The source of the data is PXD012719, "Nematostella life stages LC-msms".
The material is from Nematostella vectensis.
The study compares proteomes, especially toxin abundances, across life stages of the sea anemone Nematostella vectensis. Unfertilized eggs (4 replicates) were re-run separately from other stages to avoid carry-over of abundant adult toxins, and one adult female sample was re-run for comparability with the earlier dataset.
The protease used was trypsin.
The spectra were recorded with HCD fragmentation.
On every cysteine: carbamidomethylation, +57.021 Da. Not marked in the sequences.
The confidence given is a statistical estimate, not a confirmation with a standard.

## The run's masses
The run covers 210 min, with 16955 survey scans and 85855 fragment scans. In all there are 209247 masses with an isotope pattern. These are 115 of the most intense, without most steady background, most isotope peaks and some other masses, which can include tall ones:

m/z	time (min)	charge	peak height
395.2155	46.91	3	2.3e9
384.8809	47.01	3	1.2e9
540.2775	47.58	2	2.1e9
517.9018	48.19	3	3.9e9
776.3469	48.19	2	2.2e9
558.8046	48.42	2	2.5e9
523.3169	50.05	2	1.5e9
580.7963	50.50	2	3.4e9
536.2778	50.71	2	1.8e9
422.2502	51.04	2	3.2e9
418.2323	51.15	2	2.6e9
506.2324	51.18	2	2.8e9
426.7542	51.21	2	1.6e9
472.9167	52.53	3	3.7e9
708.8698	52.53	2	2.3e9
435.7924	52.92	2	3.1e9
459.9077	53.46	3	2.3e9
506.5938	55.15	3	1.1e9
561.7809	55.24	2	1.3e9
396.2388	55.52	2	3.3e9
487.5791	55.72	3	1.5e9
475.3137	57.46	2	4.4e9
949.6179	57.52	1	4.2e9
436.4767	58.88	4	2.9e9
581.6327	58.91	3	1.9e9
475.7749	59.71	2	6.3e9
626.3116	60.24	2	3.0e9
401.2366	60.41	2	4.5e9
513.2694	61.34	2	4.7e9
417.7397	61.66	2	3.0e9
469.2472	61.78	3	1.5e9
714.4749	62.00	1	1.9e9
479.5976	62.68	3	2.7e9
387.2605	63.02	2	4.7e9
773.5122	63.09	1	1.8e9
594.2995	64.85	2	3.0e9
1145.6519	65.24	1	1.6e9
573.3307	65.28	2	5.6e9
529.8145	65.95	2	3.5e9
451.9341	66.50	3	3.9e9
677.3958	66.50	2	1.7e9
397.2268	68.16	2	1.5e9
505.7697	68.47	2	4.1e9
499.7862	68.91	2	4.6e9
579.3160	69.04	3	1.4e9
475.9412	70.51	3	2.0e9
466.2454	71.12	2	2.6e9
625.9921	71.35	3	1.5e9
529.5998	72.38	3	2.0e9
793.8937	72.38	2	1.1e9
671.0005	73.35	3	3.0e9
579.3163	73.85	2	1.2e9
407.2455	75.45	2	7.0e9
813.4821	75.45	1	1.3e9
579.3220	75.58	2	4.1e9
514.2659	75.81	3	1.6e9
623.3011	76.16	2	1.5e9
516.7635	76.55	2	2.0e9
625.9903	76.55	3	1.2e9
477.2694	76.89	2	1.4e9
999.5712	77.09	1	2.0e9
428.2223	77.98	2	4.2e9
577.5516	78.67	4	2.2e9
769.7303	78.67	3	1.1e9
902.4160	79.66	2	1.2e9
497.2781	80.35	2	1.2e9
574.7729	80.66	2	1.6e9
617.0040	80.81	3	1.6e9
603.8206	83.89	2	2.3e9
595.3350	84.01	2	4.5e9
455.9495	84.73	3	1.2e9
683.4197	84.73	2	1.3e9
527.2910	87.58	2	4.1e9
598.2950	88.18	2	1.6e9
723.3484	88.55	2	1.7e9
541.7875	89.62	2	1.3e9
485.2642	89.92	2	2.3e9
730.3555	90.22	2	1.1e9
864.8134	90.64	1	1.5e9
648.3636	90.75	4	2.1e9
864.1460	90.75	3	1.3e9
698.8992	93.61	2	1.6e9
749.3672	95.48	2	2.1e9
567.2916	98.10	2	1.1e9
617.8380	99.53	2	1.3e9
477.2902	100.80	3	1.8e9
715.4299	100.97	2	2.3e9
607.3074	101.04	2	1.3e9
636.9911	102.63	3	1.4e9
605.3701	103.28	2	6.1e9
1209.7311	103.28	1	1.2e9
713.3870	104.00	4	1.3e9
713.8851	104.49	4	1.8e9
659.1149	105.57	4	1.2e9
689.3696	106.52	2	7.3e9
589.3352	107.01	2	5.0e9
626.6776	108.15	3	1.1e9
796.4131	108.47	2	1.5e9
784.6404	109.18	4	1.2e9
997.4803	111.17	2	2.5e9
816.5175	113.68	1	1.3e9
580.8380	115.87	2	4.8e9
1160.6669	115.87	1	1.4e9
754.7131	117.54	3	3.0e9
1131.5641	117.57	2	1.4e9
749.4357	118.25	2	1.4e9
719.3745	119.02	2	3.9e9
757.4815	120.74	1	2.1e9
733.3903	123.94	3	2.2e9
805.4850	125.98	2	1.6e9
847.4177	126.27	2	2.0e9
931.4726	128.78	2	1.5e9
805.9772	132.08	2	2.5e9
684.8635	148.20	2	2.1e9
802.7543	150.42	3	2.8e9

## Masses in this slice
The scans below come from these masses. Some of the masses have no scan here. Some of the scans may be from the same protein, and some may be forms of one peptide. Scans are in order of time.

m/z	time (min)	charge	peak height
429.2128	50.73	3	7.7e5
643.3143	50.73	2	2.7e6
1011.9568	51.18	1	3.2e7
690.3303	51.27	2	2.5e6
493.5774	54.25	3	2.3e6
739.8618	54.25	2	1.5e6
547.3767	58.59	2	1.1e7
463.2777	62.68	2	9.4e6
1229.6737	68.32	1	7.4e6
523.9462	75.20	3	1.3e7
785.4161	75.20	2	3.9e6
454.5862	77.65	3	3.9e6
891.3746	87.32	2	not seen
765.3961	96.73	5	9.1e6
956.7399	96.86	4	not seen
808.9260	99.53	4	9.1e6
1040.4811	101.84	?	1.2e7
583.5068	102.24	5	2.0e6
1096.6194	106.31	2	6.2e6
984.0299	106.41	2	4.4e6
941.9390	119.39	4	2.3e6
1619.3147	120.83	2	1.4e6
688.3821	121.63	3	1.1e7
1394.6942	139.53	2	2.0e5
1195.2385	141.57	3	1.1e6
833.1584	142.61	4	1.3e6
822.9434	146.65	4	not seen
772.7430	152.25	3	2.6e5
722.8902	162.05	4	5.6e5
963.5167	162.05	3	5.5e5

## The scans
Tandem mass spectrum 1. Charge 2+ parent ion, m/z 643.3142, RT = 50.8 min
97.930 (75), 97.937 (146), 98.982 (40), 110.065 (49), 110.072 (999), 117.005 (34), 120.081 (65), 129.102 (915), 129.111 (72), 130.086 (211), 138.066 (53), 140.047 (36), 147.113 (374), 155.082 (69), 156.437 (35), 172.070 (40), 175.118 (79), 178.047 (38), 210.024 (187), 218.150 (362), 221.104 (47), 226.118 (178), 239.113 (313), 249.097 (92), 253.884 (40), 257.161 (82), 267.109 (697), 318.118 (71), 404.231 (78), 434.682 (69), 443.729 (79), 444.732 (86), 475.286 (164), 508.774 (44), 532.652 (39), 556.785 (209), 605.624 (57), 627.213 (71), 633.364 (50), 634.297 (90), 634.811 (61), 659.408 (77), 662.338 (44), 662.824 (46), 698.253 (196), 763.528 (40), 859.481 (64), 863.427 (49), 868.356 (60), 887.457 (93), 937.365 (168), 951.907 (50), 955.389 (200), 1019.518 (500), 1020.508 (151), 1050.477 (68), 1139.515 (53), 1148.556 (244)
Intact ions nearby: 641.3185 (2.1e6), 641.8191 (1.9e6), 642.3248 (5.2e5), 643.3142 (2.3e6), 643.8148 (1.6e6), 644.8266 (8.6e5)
Peak identities:
y1+ +K 147.11
y2+ +A 218.15
y5+ +GSI 475.29
y7+ +AL 659.41
y9+ +AE 859.48
y10+ +C 1019.52
y11+ +E 1148.56
b2+ +HE 267.11
b5+ +CAE 627.21
b6+ +A 698.25
b8+ +LG 868.36
b8++ 434.68
b9+ +S 955.39
b11+ +IA 1139.52
y1-H2O+ 129.10
y1-NH3+ 130.09
b2-H2O+ 249.10
b9-H2O+ 937.37
b10-H2O+ 1050.48
a2+ 239.11
precursor-H2O++ 634.30
precursor-NH3++ 634.81
imm(H) 110.07
Peptide: HECAEALGSIAK
ID confidence: near certain

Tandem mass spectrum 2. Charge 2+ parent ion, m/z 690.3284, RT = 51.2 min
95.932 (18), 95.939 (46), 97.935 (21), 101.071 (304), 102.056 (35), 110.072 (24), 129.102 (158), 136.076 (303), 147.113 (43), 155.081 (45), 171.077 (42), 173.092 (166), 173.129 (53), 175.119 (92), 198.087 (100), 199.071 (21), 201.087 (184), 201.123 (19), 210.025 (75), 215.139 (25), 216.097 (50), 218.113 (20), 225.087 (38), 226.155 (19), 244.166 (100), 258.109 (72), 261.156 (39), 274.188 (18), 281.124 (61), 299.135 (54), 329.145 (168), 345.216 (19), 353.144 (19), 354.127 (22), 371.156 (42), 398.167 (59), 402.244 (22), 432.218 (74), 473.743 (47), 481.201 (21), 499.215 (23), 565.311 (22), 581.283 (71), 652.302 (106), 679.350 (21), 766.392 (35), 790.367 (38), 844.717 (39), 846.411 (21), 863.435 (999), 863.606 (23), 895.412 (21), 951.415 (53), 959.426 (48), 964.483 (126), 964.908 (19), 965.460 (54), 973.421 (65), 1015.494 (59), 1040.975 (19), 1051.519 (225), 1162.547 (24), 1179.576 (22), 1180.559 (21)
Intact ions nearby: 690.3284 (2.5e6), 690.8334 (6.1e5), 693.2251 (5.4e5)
Peak identities:
y1+ +R 175.12
y3+ +NL 402.24
y4+ +Y 565.31
y5+ +N 679.35
y6+ +S 766.39
y7+ +P 863.44
y7++ 432.22
y8+ +T 964.48
y9+ +S 1051.52
y10+ +Q 1179.58
b2+ +AE 201.09
b3+ +Q 329.15
y7-NH3+ 846.41
y8-H2O++ 473.74
y10-NH3+ 1162.55
y10-H2O++ 581.28
b4-H2O+ 398.17
b5-H2O+ 499.22
a2+ 173.09
internal QS-H2O 198.09
internal QS 216.10
internal EQ 258.11
internal PSN-H2O 281.12
internal PSN 299.14
imm(Q) 101.07
imm(E) 102.06
imm(Y) 136.08
Peptide: AEQSTPSNYNLR
ID confidence: near certain

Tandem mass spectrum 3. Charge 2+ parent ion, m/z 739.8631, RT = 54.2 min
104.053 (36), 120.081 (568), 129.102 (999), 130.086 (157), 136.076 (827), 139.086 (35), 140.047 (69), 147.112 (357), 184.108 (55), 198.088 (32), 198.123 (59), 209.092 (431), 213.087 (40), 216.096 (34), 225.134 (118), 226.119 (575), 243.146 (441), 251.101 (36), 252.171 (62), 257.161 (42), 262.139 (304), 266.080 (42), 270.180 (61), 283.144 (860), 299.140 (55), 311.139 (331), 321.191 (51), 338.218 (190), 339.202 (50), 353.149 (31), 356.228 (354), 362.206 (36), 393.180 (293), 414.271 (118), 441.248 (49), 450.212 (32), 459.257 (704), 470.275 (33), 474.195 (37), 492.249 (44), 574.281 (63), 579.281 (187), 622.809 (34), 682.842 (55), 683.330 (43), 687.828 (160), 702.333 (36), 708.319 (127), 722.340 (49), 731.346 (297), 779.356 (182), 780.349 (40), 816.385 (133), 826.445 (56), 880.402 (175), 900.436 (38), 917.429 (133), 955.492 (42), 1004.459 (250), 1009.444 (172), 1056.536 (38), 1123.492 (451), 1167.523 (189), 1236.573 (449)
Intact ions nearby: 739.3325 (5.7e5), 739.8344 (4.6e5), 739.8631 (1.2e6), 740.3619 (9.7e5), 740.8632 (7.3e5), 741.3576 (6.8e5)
Peak identities:
y1+ +K 147.11
y2+ +D 262.14
y3+ +M 393.18
y4+ +V 492.25
y5+ +S 579.28
y6+ +E 708.32
y7+ +A 779.36
y8+ +T 880.40
y9+ +E 1009.44
y10+ +N 1123.49
y11+ +L 1236.57
y12++ +K 682.84
b2+ +NK 243.15
b3+ +L 356.23
b4+ +N 470.28
b8+ 900.44
y1-H2O+ 129.10
y1-NH3+ 130.09
b2-H2O+ 225.13
b2-NH3+ 226.12
b3-H2O+ 338.22
b3-NH3+ 339.20
b6-NH3+ 683.33
precursor-NH3++ 731.35
imm(M) 104.05
Peptide: NKLNETAESVMDK
ID confidence: near certain

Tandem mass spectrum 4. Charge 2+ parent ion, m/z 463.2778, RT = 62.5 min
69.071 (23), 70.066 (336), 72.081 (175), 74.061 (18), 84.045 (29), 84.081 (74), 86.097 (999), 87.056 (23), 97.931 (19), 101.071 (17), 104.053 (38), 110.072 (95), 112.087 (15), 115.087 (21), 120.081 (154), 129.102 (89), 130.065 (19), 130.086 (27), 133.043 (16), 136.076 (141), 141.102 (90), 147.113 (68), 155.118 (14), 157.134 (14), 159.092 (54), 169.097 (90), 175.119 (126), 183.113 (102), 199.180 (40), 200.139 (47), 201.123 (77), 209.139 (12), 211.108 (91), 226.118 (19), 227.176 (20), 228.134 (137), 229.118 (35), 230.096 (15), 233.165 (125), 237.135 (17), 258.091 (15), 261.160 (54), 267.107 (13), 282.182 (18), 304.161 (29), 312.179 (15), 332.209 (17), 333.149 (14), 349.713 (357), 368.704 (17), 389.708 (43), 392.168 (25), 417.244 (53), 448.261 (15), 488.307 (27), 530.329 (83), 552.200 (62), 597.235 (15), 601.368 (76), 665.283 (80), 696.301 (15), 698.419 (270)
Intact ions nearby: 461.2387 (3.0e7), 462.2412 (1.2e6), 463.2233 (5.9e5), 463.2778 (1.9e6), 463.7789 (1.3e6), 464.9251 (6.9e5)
Peak identities:
y1+ +R 175.12
y2+ +E 304.16
y3+ +L 417.24
y4+ +L 530.33
y5+ +A 601.37
y6+ +P 698.42
y6++ 349.71
b2+ +IN 228.13
b2-NH3+ 211.11
a2+ 200.14
internal PA-CO 141.10
internal PA 169.10
internal LL-CO 199.18
internal LL 227.18
internal PAL 282.18
imm(P) 70.07
imm(E-H2O) 84.05
imm(L/I) 86.10
imm(N) 87.06
imm(R-NH3) 112.09
Peptide: INPALLER
ID confidence: near certain

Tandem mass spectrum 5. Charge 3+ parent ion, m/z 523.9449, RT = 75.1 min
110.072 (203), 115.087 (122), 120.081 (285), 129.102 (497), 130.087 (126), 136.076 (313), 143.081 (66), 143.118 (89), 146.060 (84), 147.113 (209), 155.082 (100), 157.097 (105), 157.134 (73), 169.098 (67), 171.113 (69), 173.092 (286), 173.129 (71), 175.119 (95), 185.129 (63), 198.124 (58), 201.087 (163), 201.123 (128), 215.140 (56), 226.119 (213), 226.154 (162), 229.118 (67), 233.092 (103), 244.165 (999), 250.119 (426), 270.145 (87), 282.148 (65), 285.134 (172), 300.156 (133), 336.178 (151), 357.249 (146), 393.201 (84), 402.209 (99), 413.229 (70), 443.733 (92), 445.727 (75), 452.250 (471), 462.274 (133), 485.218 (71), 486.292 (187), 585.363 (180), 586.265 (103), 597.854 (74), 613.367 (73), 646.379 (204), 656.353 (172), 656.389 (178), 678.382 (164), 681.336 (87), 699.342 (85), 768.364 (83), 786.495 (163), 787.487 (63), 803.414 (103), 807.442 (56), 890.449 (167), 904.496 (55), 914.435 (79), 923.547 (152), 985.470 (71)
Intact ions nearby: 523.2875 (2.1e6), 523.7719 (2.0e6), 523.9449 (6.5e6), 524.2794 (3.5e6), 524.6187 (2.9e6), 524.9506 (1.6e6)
Peak identities:
y1+ +K 147.11
y2+ +P 244.17
y3+ +I 357.25
y4+ +E 486.29
y5+ +V 585.36
y6+ +A 656.39
b2+ +AE 201.09
b4+ +FH 485.22
b5+ +T 586.27
b6+ +L 699.34
b8+ +SQ 914.44
b9+ +A 985.47
y1-H2O+ 129.10
y1-NH3+ 130.09
y2-H2O+ 226.15
b6-H2O+ 681.34
b7-H2O+ 768.36
a2+ 173.09
internal AVE 300.16
imm(H) 110.07
imm(F) 120.08
Peptide: AEFHTLSQAVEIPK
ID confidence: near certain

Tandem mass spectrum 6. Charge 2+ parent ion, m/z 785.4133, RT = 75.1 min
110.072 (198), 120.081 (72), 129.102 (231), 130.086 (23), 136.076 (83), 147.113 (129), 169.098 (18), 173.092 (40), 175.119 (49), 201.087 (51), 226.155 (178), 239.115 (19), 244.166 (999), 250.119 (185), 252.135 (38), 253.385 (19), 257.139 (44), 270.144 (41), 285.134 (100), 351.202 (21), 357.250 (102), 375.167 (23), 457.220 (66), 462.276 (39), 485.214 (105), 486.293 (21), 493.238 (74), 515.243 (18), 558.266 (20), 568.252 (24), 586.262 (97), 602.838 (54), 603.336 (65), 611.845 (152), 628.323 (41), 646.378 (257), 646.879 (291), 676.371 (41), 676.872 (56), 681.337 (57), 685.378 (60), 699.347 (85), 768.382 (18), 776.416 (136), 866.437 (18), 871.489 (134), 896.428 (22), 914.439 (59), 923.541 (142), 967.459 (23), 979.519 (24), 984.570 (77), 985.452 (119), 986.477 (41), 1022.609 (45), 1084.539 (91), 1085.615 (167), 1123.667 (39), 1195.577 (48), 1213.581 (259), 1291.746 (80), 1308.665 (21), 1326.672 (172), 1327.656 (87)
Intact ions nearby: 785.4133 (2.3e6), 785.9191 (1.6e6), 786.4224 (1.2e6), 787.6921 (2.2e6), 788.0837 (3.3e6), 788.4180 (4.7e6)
The same neutral mass as scan 5, in a different charge state and at about the same time. The peaks in common include that scan's b4+, b5+, b6+, b8+, y1+, y2+, y3+ and y4+.
Peak identities:
y1+ +K 147.11
y2+ +P 244.17
y3+ +I 357.25
y4+ +E 486.29
y8+ 871.49
y9+ +L 984.57
y10+ +T 1085.62
y11++ +H 611.85
y12++ +F 685.38
b2+ +AE 201.09
b4+ +FH 485.21
b5+ +T 586.26
b6+ +L 699.35
b8+ +SQ 914.44
b9++ +A 493.24
b10+ +V 1084.54
b11+ +E 1213.58
b12+ +I 1326.67
y1-H2O+ 129.10
y1-NH3+ 130.09
y2-H2O+ 226.16
y11-H2O++ 602.84
y11-NH3++ 603.34
y12-H2O++ 676.37
b5-H2O+ 568.25
b6-H2O+ 681.34
b8-H2O+ 896.43
b9-H2O+ 967.46
b11-H2O+ 1195.58
b12-H2O+ 1308.67
a2+ 173.09
a4+ 457.22
a5+ 558.27
precursor-H2O++ 776.42
internal HT 239.12
internal FH-CO 257.14
internal FH 285.13
imm(H) 110.07
imm(F) 120.08
y12-H2O++ isotope 676.87
Peptide: AEFHTLSQAVEIPK
ID confidence: very likely

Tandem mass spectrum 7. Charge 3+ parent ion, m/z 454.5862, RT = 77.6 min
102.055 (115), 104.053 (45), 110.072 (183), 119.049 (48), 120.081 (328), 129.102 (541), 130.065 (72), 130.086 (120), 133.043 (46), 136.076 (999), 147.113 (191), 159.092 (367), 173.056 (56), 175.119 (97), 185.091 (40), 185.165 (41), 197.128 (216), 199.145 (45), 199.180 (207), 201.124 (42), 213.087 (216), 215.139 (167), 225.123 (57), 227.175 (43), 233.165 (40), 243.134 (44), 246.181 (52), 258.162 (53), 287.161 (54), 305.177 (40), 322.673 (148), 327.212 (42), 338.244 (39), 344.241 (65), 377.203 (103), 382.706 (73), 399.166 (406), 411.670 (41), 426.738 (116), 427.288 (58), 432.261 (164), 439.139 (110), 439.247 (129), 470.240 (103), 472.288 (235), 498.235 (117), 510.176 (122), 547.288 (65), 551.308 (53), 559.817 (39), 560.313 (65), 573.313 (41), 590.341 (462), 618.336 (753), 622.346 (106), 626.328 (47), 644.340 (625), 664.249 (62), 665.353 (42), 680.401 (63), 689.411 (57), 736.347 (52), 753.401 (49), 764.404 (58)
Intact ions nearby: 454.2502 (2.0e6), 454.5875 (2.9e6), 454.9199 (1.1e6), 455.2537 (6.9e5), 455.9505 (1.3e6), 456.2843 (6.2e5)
Peak identities:
y1+ +K 147.11
y2+ +V 246.18
y3+ +W 432.26
y4+ +D 547.29
y5+ +P 644.34
y5++ 322.67
b3+ +RIG 327.21
b5+ +QY 618.34
y1-H2O+ 129.10
y1-NH3+ 130.09
y5-H2O+ 626.33
a5+ 590.34
internal PDW 399.17
internal VPDW 498.24
imm(Y) 136.08
imm(W) 159.09
Peptide: RIGQYVPDWVK as its M+1 isotope
ID confidence: very likely

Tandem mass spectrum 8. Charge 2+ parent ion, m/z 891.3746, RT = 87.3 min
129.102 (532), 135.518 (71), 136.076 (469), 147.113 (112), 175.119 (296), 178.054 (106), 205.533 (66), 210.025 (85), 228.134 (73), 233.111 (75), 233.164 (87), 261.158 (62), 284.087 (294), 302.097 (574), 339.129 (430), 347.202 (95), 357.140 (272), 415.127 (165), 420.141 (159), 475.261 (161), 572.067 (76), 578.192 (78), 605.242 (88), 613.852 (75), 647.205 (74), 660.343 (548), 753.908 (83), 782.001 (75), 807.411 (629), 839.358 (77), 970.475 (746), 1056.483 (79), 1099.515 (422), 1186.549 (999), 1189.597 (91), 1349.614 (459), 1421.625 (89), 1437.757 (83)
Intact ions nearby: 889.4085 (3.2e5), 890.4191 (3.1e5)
Peak identities:
y1+ +R 175.12
y3+ +TA 347.20
y4+ +Q 475.26
y6+ +GQ 660.34
y7+ +F 807.41
y8+ +Y 970.48
y9+ +E 1099.52
y10+ +S 1186.55
y11+ +Y 1349.61
b3+ +EGD 302.10
b3-H2O+ 284.09
b4-H2O+ 415.13
b5-H2O+ 578.19
imm(Y) 136.08
Peptide: EGDMYSEYFGQQTAR
ID confidence: near certain

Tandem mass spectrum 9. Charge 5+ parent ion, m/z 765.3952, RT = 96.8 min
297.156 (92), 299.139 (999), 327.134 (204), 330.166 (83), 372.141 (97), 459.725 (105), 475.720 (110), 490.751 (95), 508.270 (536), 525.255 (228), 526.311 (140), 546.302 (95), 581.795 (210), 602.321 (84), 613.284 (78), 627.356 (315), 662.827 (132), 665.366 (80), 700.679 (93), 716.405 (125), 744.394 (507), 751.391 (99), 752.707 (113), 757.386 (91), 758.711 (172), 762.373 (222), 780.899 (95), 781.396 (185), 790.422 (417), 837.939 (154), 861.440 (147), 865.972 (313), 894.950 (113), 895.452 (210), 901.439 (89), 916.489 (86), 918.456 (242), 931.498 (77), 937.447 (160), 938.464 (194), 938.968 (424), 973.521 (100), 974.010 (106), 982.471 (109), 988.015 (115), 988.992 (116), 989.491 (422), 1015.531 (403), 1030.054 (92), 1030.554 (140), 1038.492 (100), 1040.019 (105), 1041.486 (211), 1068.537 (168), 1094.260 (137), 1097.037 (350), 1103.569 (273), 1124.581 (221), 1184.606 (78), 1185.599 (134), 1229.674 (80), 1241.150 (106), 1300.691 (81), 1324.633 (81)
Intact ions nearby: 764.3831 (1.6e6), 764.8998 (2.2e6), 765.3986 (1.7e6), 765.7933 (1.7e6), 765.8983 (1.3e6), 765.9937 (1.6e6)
Peak identities:
y4+ 526.31
y5+ +T 627.36
y6+ +Y 790.42
y8+ +PQ 1015.53
y8++ 508.27
y11+ +TAI 1300.69
y15++ 865.97
y16++ +T 916.49
y17++ +N 973.52
y18++ +L 1030.05
b2+ +YY 327.13
b16++ 938.97
a2+ 299.14
y18++ isotope 1030.55
Peptide: YYSENDCAPRPVVVILNTPPHVTAIPQYTTLHR as its M+1 isotope
ID confidence: likely
Also possible: YYSENDCAPRPVVVILN[Deamidated]TPPHVTAIPQYTTLHR, long shot

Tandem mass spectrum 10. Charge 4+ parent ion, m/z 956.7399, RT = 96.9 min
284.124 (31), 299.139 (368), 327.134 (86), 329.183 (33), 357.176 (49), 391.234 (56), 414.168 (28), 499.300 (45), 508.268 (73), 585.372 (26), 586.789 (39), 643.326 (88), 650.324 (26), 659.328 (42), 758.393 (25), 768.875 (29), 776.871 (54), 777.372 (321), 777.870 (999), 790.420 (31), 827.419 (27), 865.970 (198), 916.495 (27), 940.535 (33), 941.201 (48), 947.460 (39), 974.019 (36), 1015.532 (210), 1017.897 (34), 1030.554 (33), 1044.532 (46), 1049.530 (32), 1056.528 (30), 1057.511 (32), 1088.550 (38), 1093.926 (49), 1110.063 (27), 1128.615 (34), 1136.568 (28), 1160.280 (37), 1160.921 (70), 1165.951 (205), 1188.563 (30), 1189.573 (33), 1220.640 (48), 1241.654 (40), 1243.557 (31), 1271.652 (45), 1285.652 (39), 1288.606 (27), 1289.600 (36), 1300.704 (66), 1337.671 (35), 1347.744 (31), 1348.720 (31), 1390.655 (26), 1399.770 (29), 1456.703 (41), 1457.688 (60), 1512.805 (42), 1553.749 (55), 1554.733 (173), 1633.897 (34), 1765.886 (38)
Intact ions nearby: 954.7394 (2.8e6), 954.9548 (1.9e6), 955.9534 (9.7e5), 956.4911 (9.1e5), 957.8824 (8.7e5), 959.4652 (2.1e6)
Peak identities:
y6+ 790.42
y8+ +PQ 1015.53
y8++ 508.27
y9+ +I 1128.62
y11+ +TA 1300.70
y12+ +V 1399.77
y14+ +PH 1633.90
y15++ +P 865.97
y16++ +T 916.50
y17++ +N[Deamidated] 974.02
y18++ +L 1030.55
y27+++ 1017.90
y32+++ 1220.64
b2+ +YY 327.13
b3+ +S 414.17
a2+ 299.14
Peptide: YYSENDCAPRPVVVILN[Deamidated]TPPHVTAIPQYTTLHR as its M+1 isotope
ID confidence: likely
Also possible: YYSENDCAPRPVVVILNTPPHVTAIPQYTTLHR as its M+2 isotope, long shot

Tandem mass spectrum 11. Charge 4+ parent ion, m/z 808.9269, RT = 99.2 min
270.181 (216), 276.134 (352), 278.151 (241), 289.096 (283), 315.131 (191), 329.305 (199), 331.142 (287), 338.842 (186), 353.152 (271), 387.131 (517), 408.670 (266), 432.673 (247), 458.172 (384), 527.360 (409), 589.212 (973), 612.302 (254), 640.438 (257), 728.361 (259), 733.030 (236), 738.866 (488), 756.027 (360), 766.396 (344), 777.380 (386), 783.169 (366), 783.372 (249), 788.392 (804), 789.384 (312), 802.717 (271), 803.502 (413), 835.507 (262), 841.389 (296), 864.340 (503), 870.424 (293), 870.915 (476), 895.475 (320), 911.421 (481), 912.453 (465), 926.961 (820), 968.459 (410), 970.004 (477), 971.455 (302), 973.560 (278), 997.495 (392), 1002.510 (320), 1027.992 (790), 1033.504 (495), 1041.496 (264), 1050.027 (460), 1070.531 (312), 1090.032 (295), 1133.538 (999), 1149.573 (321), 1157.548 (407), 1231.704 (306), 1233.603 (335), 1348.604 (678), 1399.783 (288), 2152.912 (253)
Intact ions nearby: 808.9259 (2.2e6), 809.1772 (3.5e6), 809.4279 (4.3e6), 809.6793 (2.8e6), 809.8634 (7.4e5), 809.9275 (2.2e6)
Peak identities: nothing assigned
Peptide: no confident match

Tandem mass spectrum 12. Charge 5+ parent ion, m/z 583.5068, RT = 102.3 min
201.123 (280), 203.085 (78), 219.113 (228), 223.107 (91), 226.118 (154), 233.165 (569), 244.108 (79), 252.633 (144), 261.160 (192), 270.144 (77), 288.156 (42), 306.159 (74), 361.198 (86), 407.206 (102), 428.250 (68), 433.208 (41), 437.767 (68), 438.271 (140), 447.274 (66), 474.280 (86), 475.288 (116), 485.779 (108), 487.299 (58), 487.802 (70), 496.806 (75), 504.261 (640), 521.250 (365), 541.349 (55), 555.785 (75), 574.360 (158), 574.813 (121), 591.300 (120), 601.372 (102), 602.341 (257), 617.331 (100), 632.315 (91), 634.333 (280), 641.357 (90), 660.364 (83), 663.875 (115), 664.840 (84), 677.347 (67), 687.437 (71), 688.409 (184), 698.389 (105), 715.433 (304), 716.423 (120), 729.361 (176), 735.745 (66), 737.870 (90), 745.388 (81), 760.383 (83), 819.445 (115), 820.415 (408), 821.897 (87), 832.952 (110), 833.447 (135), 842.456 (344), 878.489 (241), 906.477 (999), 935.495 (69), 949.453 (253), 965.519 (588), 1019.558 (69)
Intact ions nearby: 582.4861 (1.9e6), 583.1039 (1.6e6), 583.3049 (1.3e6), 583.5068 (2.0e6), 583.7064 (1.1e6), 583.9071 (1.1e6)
Peak identities:
y3+ +MTR 407.21
y4+ +P 504.26
y4++ 252.63
y7+ +PQI 842.46
y8++ +K 485.78
y11++ +GWI 663.88
b5+ 632.32
b6+ +I 745.39
b9++ +IDH 555.79
b10++ +A 591.30
b11++ +F 664.84
b12++ +E 729.36
b14++ +QG 821.90
Peptide: KIECTIIDHAFEQGWIKPQIPMTR as its M+2 isotope
ID confidence: near certain

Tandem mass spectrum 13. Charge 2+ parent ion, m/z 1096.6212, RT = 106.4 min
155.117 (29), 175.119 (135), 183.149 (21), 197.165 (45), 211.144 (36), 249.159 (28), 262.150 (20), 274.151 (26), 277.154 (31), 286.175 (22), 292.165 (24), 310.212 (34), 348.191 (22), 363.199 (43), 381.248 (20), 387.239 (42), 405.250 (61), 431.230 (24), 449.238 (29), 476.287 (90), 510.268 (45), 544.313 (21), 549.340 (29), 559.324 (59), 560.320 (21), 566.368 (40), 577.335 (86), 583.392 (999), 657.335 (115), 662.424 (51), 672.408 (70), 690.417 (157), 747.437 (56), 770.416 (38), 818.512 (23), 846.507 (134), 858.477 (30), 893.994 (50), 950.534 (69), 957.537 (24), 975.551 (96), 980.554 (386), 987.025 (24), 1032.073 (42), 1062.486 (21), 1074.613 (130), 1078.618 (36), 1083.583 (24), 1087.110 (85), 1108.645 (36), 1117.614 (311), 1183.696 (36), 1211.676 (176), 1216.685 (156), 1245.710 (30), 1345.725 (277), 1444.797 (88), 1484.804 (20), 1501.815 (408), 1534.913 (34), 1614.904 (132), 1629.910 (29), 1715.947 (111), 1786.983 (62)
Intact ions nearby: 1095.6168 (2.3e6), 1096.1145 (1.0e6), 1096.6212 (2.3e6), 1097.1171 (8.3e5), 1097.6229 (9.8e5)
Peak identities:
y1+ +R 175.12
y2+ +S 262.15
y3+ +T 363.20
y4+ +F 510.27
y5+ +F 657.34
y6+ +I 770.42
y8+ +PL 980.55
y9+ +H 1117.61
y10+ +V 1216.69
y11+ +E 1345.73
y12+ +V 1444.80
y13+ +G 1501.82
y14+ +L 1614.90
y15+ +T 1715.95
y15++ 858.48
y16+ +A 1786.98
y16++ 893.99
y17++ +I 950.53
y18++ +Y 1032.07
b2+ +KY 292.17
b3+ +I 405.25
b4+ +A 476.29
b5+ +T 577.34
b6+ +L 690.42
b7+ +G 747.44
b8+ +V 846.51
b9+ +E 975.55
b10+ +V 1074.61
b11+ +H 1211.68
b2-H2O+ 274.15
b3-H2O+ 387.24
b5-H2O+ 559.32
b6-H2O+ 672.41
b9-H2O+ 957.54
a5+ 549.34
a6+ 662.42
a8+ 818.51
precursor-H2O++ 1087.11
internal PL-CO 183.15
internal PL 211.14
internal YI-CO 249.16
internal YI 277.15
internal IAT 286.18
internal YIA 348.19
internal YIAT 449.24
Peptide: KYIATLGVEVHPLIFFTSR as its M+1 isotope
ID confidence: near certain

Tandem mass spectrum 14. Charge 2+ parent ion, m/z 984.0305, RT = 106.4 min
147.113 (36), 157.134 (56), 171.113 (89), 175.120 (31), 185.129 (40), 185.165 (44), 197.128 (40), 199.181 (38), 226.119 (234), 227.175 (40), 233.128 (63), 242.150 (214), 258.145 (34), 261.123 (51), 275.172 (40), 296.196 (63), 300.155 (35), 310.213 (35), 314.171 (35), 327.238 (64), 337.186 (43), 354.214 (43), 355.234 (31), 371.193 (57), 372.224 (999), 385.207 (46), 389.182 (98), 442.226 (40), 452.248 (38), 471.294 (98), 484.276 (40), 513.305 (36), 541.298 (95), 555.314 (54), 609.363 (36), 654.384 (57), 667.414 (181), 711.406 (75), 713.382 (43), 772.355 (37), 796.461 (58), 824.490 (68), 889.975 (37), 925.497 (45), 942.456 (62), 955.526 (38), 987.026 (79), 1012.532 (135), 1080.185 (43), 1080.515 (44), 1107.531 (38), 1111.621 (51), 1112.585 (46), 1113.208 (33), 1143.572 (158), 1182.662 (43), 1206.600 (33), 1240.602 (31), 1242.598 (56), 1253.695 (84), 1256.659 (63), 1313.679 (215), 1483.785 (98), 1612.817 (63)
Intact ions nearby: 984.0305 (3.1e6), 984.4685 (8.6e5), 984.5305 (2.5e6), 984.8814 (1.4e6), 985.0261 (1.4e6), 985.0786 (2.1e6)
Peak identities:
y1+ +R 175.12
y11+ 1111.62
y12+ +A 1182.66
y13+ +A 1253.70
y3-NH3+ 354.21
b2-H2O+ 226.12
Peptide: KDN[Deamidated]ELIAAAQGVLNGTVPR
ID confidence: long shot
Also possible: KDNELIAAAQGVLNGTVPR as its M+1 isotope, long shot

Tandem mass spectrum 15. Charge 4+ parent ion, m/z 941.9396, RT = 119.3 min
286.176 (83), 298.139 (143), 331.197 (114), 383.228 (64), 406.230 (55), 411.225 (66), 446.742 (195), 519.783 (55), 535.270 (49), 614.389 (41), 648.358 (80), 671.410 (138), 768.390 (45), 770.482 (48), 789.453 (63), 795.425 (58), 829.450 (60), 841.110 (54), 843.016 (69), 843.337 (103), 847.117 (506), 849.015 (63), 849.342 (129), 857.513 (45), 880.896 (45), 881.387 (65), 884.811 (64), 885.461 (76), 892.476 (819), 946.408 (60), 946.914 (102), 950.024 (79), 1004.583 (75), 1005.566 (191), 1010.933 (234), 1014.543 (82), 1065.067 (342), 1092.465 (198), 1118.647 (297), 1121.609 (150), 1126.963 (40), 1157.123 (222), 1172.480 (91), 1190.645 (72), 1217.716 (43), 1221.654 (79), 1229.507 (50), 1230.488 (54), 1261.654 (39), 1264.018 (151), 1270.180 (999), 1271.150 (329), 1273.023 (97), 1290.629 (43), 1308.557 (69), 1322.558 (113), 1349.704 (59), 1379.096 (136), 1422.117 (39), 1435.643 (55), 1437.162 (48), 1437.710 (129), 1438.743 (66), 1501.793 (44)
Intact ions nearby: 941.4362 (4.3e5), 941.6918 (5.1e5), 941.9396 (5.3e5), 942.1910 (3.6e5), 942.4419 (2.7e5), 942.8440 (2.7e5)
Peak identities:
y4+ 406.23
y5+ +E 535.27
y6+ +I 648.36
y7+ +F 795.43
y8+ +P 892.48
y8++ 446.74
y9+ +I 1005.57
y10+ +L 1118.65
y11+ +V 1217.72
b14++ 880.90
b15++ +M 946.41
b16++ +E 1010.93
b17++ +Y 1092.47
b18++ +C 1172.48
b19++ +N 1229.51
b20++ +S 1273.02
b20+++ 849.02
b21++ +V 1322.56
b22++ +L 1379.10
b23++ +I 1435.64
b10-NH3+ 1230.49
b20-H2O++ 1264.02
b20+++ isotope 849.34
b15++ isotope 946.91
Peptide: MDLEEERETNREEVMEYCNSVLIPFIETSAK as its M+3 isotope
ID confidence: very likely

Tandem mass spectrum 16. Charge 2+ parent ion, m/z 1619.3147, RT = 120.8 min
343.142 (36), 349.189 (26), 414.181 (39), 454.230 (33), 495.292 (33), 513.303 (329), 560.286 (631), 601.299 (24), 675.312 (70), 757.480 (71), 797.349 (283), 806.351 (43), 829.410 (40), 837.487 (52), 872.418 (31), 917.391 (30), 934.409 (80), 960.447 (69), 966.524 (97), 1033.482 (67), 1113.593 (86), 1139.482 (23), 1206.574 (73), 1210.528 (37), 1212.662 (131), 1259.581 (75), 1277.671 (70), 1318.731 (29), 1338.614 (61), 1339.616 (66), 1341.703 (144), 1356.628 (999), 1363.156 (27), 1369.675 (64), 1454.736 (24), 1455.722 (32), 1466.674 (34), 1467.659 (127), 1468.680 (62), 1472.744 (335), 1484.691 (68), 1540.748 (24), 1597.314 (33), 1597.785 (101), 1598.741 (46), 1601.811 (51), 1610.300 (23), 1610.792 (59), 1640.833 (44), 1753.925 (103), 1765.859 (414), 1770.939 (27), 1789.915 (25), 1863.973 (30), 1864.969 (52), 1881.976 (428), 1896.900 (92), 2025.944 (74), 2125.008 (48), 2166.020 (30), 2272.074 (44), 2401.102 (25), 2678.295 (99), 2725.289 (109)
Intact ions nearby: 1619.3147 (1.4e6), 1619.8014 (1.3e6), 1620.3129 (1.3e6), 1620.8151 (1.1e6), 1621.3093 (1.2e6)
Peak identities:
y3+ +MAK 349.19
y5+ +PN 560.29
y6+ +D 675.31
y7+ +M 806.35
y8+ +Q 934.41
y9+ +V 1033.48
y11+ +PE 1259.58
y12+ +P 1356.63
y13+ +Q 1484.69
y16+ +PAL 1765.86
y17+ +M 1896.90
y18+ +E 2025.94
y19+ +V 2125.01
y20+ +F 2272.07
y21+ +E 2401.10
y24+ +PNL 2725.29
y24++ 1363.16
b5+ 513.30
b8+ +PNL 837.49
b9+ +E 966.52
b10+ +F 1113.59
b11+ +V 1212.66
b12+ +E 1341.70
b13+ +M 1472.74
b15+ +PA 1640.83
b16+ +L 1753.93
b17+ +Q 1881.98
b24+ 2678.30
y8-NH3+ 917.39
y12-H2O+ 1338.61
y13-H2O+ 1466.67
y13-NH3+ 1467.66
b5-H2O+ 495.29
b13-H2O+ 1454.74
b13-NH3+ 1455.72
b17-H2O+ 1863.97
precursor-H2O++ 1610.30
precursor-NH3++ 1610.79
internal PNM 343.14
internal PNMA 414.18
internal PNLE 454.23
internal PNLEF 601.30
y12-H2O+ isotope 1339.62
b17-H2O+ isotope 1864.97
Peptide: KLVGDPNLEFVEMPALQPPEVQMDPNMAK
ID confidence: very likely

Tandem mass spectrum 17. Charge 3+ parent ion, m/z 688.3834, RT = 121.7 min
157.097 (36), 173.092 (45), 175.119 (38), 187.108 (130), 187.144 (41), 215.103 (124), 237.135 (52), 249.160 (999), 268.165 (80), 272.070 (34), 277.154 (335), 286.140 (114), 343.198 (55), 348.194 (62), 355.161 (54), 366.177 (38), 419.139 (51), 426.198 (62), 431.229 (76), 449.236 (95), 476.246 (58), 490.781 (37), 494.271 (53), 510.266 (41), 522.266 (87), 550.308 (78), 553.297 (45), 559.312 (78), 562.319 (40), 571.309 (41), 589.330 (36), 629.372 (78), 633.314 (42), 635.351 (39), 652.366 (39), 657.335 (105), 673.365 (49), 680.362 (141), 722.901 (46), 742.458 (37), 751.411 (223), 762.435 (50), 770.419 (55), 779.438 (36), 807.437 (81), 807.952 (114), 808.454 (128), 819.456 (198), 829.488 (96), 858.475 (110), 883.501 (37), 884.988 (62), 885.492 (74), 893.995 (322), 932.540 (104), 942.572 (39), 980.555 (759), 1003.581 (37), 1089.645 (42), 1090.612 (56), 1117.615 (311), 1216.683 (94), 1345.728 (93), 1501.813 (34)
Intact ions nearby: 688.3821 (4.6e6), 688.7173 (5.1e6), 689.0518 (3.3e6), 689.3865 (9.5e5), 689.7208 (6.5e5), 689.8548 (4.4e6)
Peak identities:
y1+ +R 175.12
y4+ +FTS 510.27
y5+ +F 657.34
y6+ +I 770.42
y7+ +L 883.50
y8+ +P 980.56
y8++ 490.78
y9+ +H 1117.62
y9++ 559.31
y10+ +V 1216.68
y11+ +E 1345.73
y11++ 673.37
y12++ +V 722.90
y13+ +G 1501.81
y13++ 751.41
y14++ +L 807.95
y15++ +T 858.48
y16++ +A 894.00
b2+ +YI 277.15
b3+ +A 348.19
b4+ +T 449.24
b5+ +L 562.32
y9-H2O++ 550.31
y16-H2O++ 884.99
b4-H2O+ 431.23
a2+ 249.16
internal GV 157.10
internal AT 173.09
internal VH 237.14
internal GVE 286.14
internal ATLG 343.20
internal EVH 366.18
y14++ isotope 808.45
y16-H2O++ isotope 885.49
Peptide: YIATLGVEVHPLIFFTSR
ID confidence: near certain

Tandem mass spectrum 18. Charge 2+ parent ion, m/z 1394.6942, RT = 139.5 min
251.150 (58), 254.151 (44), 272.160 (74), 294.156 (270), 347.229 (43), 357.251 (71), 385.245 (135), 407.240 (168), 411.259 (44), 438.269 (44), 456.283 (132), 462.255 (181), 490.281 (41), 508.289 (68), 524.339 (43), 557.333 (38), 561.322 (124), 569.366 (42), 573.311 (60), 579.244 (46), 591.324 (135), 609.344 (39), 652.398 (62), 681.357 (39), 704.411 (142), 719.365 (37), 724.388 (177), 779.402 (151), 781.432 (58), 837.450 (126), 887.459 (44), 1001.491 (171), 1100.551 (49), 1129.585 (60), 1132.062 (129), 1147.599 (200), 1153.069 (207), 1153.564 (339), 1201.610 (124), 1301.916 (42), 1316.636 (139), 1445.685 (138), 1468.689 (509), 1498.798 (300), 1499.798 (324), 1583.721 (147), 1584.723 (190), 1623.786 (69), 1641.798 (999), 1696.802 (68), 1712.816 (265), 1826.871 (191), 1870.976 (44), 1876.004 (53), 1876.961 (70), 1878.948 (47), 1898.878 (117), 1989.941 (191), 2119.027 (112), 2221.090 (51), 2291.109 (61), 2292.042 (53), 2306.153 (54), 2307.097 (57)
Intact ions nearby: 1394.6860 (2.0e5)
Peak identities:
y3+ +SLK 347.23
y4+ +D 462.26
y5+ +V 561.32
y6+ +Y 724.39
y7+ +Y 887.46
y8+ +N 1001.49
y9+ +V 1100.55
y10+ +T 1201.61
y11+ +D 1316.64
y12+ +E 1445.69
y14+ +PV 1641.80
y16+ +NA 1826.87
y17+ +Y 1989.94
b3+ +LTG 272.16
b4+ +L 385.25
b6+ +LA 569.37
b11+ 1147.60
y14-H2O+ 1623.79
b3-H2O+ 254.15
b7-H2O+ 652.40
b11-H2O+ 1129.59
a4+ 357.25
Peptide: LTGLLATEYNAPVEDTVNYYVDSLK
ID confidence: very likely

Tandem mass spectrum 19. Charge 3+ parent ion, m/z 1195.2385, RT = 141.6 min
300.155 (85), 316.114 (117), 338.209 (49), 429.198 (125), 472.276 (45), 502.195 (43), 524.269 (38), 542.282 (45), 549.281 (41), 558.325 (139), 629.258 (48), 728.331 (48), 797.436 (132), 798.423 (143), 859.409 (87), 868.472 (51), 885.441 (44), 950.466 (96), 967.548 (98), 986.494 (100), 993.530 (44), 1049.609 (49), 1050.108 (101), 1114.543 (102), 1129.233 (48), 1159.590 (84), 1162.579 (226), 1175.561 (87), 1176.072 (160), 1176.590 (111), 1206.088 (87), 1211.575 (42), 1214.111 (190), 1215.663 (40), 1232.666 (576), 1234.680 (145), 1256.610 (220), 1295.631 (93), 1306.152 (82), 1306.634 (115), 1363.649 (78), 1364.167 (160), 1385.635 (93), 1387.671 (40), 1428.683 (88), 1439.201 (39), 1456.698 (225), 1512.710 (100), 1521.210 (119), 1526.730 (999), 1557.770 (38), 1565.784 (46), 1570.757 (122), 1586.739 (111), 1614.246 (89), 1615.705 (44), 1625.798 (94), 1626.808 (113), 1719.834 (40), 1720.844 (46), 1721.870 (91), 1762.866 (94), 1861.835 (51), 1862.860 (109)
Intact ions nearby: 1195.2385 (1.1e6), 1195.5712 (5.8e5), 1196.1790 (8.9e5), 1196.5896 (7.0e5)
Peak identities:
y10+ 1211.58
y13+ +PAF 1526.73
y14+ +V 1625.80
y15+ +H 1762.87
y20++ 1162.58
y21++ +S 1206.09
y22++ +T 1256.61
y23++ +V 1306.15
y24++ +D 1363.65
y26++ +GE 1456.70
y27++ +E 1521.21
y29++ +GE 1614.25
b5+ 542.28
y27-NH3++ 1512.71
b3-H2O+ 338.21
b5-H2O+ 524.27
internal LGE 300.16
internal GEE 316.11
internal LGEE 429.20
y14+ isotope 1626.81
Peptide: ELLGEEGEDVTSPYTSIHVPAFSMSELENFVR as its M+1 isotope
ID confidence: very likely

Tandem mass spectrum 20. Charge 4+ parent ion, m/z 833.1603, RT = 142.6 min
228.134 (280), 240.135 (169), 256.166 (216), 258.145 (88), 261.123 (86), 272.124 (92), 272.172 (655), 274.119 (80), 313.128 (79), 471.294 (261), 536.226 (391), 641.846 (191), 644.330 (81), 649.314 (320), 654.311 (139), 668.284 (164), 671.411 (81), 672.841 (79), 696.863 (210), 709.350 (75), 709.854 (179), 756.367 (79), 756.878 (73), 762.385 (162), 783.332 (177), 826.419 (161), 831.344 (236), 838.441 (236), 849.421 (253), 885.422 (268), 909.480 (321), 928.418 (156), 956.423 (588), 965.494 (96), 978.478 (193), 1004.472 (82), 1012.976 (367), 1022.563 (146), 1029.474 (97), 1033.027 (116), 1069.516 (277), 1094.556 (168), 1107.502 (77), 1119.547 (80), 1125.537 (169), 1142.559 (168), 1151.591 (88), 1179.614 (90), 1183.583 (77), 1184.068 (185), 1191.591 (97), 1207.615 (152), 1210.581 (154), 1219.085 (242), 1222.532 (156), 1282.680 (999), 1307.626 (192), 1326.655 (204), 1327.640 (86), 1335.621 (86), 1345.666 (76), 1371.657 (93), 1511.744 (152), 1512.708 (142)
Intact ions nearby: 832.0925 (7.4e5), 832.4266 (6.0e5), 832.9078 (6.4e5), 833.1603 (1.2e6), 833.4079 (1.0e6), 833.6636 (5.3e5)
Peak identities:
y5+ 536.23
y6+ +L 649.31
y7+ +L 762.39
y8+ +S 849.42
y12+ 1335.62
y18++ 956.42
y19++ +L 1012.98
y20++ +I 1069.52
y22++ +EV 1183.58
y23++ +A 1219.09
b2+ +WS 274.12
b11+ 1191.59
y19-NH3++ 1004.47
y23-NH3++ 1210.58
b3-H2O+ 313.13
internal LGG 228.13
internal SGL-H2O 240.14
internal SGL 258.15
Peptide: WSGLSFTLAEVILGSGHTHGDWQSLLGGCSR as its M+1 isotope
ID confidence: very likely

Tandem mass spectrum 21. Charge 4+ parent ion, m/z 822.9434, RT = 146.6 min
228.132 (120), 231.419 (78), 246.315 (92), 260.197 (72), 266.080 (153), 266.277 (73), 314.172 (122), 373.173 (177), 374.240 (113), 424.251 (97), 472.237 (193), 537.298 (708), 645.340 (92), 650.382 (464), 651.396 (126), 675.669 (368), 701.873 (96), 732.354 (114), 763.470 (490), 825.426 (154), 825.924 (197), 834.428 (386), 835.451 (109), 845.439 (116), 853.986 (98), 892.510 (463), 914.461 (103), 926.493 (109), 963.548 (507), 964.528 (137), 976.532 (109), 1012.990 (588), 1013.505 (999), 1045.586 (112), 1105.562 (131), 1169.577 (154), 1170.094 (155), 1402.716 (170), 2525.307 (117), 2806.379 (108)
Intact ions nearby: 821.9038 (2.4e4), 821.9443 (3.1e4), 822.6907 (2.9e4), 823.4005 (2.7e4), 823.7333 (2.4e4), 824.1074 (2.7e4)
Peak identities:
y2+ +LK 260.20
y3+ +N 374.24
y4+ +Y 537.30
y5+ +I 650.38
y6+ +L 763.47
y7+ +E 892.51
y8+ +A 963.55
internal LAE 314.17
internal PGVGL 424.25
Peptide: SVPGVGLISPPPHHDIYSIEDLAELIYNLK as its M+2 isotope
ID confidence: toss-up

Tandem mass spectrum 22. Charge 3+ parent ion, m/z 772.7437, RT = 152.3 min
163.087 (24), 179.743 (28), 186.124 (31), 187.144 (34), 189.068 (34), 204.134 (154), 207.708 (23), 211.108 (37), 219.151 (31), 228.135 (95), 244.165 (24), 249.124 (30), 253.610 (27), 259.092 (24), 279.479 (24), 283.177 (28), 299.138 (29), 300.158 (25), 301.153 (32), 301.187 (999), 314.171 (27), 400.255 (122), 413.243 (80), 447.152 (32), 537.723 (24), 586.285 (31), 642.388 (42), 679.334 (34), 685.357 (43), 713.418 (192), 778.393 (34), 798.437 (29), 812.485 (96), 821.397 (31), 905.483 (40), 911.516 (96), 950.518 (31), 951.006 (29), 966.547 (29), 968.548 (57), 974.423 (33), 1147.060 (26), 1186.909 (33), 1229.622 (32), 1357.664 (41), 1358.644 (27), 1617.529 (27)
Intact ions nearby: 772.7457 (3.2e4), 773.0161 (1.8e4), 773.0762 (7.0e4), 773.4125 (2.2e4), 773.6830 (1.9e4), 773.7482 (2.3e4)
Peak identities:
y2+ +GK 204.13
y3+ +P 301.19
y4+ +V 400.26
y6+ +EL 642.39
y7+ +A 713.42
y8+ +V 812.49
b2+ +VQ 228.14
b5+ +DDK 586.29
b6+ +V 685.36
b7+ +L 798.44
b8+ +L 911.52
b9+ +G 968.55
b12+ +MEE 1357.66
b12++ 679.33
y2-H2O+ 186.12
y3-H2O+ 283.18
b2-NH3+ 211.11
b9-H2O+ 950.52
internal GM 189.07
internal EE 259.09
internal VAE 300.16
internal AEL 314.17
internal GMEE 447.15
Peptide: VQDDKVLLGMEEFVAELVPGK
ID confidence: near certain

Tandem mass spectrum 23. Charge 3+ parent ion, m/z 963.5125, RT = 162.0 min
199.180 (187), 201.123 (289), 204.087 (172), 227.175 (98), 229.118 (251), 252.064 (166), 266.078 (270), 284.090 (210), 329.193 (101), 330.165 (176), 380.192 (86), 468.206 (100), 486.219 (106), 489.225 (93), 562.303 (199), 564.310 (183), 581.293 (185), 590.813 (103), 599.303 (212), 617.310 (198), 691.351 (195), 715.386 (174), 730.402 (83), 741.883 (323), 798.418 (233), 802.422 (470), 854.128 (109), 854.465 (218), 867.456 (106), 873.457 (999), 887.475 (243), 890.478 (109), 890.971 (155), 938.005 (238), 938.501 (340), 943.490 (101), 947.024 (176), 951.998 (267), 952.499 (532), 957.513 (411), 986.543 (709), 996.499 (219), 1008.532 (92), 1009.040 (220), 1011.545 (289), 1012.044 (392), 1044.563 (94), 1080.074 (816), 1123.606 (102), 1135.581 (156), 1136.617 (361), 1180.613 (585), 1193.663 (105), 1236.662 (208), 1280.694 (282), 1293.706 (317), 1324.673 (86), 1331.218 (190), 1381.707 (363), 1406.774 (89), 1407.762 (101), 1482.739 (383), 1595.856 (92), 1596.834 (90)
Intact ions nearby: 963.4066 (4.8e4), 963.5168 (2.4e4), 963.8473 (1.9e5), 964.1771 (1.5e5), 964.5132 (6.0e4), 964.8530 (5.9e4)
Peak identities:
y3+ +GPR 329.19
y4+ +C 489.23
y6+ +LL 715.39
y7+ +S 802.42
y8+ +A 873.46
y9+ +L 986.54
y10+ +H 1123.61
y10++ 562.30
y13+ +GSG 1324.67
y14+ +G 1381.71
y14++ 691.35
y15+ +T 1482.74
y15++ 741.88
y16+ +L 1595.86
y16++ 798.42
y18++ +AL 890.48
y19++ +I 947.02
y20++ +E 1011.55
y21++ +H 1080.07
y22++ +L 1136.62
y24++ +SL 1236.66
y26+++ +TS 887.48
b2+ +DL 229.12
b3+ +T 330.17
b6+ +SSL 617.31
b7+ +L 730.40
b8+ +H 867.46
b9+ +E 996.50
b11+ +IA 1180.61
b11++ 590.81
b12+ +L 1293.71
b13+ +L 1406.77
b19++ 952.00
b20++ +L 1008.53
b25++ 1280.69
y19-H2O++ 938.01
y19-NH3++ 938.50
b5-H2O+ 486.22
b6-H2O+ 599.30
a2+ 201.12
precursor-H2O+++ 957.51
internal LL-CO 199.18
internal LL 227.18
internal LHE 380.19
b19++ isotope 952.50
y20++ isotope 1012.04
Peptide: DLTSSLLHEIALLTGGSGHLASLLCGPR
ID confidence: near certain

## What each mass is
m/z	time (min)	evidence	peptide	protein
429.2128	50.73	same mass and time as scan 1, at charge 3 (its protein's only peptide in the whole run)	HECAEALGSIAK	Deoxyhypusine hydroxylase (A7S8F4) (rests on one peptide)
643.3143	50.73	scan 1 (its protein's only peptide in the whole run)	HECAEALGSIAK	Deoxyhypusine hydroxylase (A7S8F4) (rests on one peptide)
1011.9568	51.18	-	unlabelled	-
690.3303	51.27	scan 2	AEQSTPSNYNLR	Non-canonical purine NTP phosphatase/PRRC1 domain-containing protein (A7SBY1)
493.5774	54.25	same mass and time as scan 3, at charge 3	NKLNETAESVMDK	Non-canonical purine NTP phosphatase/PRRC1 domain-containing protein (A7SBY1)
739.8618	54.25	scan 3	NKLNETAESVMDK	Non-canonical purine NTP phosphatase/PRRC1 domain-containing protein (A7SBY1)
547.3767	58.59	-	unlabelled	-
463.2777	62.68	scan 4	INPALLER	Small monomeric GTPase (A7RTS1)
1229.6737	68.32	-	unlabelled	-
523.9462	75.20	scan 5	AEFHTLSQAVEIPK	Non-canonical purine NTP phosphatase/PRRC1 domain-containing protein (A7SBY1)
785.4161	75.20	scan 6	AEFHTLSQAVEIPK	Non-canonical purine NTP phosphatase/PRRC1 domain-containing protein (A7SBY1)
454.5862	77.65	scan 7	RIGQYVPDWVK as its M+1 isotope	ATP synthase subunit d, mitochondrial (A7SNG9)
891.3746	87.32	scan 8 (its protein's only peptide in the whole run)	EGDMYSEYFGQQTAR	glutamate synthase (NADH) (A7SC78) (rests on one peptide)
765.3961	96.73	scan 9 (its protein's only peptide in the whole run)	YYSENDCAPRPVVVILNTPPHVTAIPQYTTLHR as its M+1 isotope (uncertain)	Uncharacterized protein (A7RTL5) (rests on one peptide)
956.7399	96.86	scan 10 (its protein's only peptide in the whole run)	YYSENDCAPRPVVVILN[Deamidated]TPPHVTAIPQYTTLHR as its M+1 isotope (uncertain)	Uncharacterized protein (A7RTL5) (rests on one peptide)
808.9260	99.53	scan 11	unlabelled	-
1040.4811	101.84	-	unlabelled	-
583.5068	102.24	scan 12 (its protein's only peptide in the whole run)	KIECTIIDHAFEQGWIKPQIPMTR as its M+2 isotope	glutamate synthase (NADH) (A7SC78) (rests on one peptide)
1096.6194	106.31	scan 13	KYIATLGVEVHPLIFFTSR as its M+1 isotope	GTP-binding nuclear protein (A7SG05)
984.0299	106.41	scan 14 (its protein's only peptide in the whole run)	KDN[Deamidated]ELIAAAQGVLNGTVPR (only a guess)	glutamate synthase (NADH) (A7SC78), if the peptide is right (rests on one peptide)
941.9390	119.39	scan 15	MDLEEERETNREEVMEYCNSVLIPFIETSAK as its M+3 isotope	Small monomeric GTPase (A7RTS1)
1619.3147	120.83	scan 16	KLVGDPNLEFVEMPALQPPEVQMDPNMAK	GTP-binding nuclear protein (A7SG05)
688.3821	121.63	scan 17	YIATLGVEVHPLIFFTSR	GTP-binding nuclear protein (A7SG05)
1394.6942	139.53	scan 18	LTGLLATEYNAPVEDTVNYYVDSLK	trimethyllysine dioxygenase (A7S8L4)
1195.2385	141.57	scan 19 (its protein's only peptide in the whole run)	ELLGEEGEDVTSPYTSIHVPAFSMSELENFVR as its M+1 isotope	Small ribosomal subunit protein mS29 (A7S9T5) (rests on one peptide)
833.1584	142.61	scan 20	WSGLSFTLAEVILGSGHTHGDWQSLLGGCSR as its M+1 isotope	Non-canonical purine NTP phosphatase/PRRC1 domain-containing protein (A7SBY1)
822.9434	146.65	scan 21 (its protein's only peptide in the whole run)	SVPGVGLISPPPHHDIYSIEDLAELIYNLK as its M+2 isotope (uncertain)	glutamate synthase (NADH) (A7SC78), if the peptide is right (rests on one peptide)
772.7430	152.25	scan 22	VQDDKVLLGMEEFVAELVPGK	Non-canonical purine NTP phosphatase/PRRC1 domain-containing protein (A7SBY1)
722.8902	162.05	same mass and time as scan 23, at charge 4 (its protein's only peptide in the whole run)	DLTSSLLHEIALLTGGSGHLASLLCGPR	Small ribosomal subunit protein mS29 (A7S9T5) (rests on one peptide)
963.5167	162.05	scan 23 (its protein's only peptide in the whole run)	DLTSSLLHEIALLTGGSGHLASLLCGPR	Small ribosomal subunit protein mS29 (A7S9T5) (rests on one peptide)

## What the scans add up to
- Scans 2, 3, 5, 6, 20 and 22: 5 peptides of Non-canonical purine NTP phosphatase/PRRC1 domain-containing protein (NEMVEDRAFT_v1g112761, A7SBY1). These scans cover residues 103-123, 139-152, 158-200 and 217-229 of its 233 residues.
- Scans 4 and 15: 2 peptides of Small monomeric GTPase (NEMVEDRAFT_v1g240618, A7RTS1). These scans cover residues 120-150 and 169-176 of its 194 residues.
- Scans 8 and 12: 2 peptides of glutamate synthase (NADH) (NEMVEDRAFT_v1g168875, A7SC78). These scans cover residues 5-19 and 1409-1432 of its 1791 residues. Scans 14 and 21 may belong here too.
- Scans 13, 16 and 17: 3 peptides of GTP-binding nuclear protein (NEMVEDRAFT_v1g170199, A7SG05). These scans cover residues 38-56 and 167-195 of its 217 residues.
- Scans 19 and 23: 2 peptides of Small ribosomal subunit protein mS29 (NEMVEDRAFT_v1g243825, A7S9T5). These scans cover residues 388-419 and 430-457 of its 457 residues.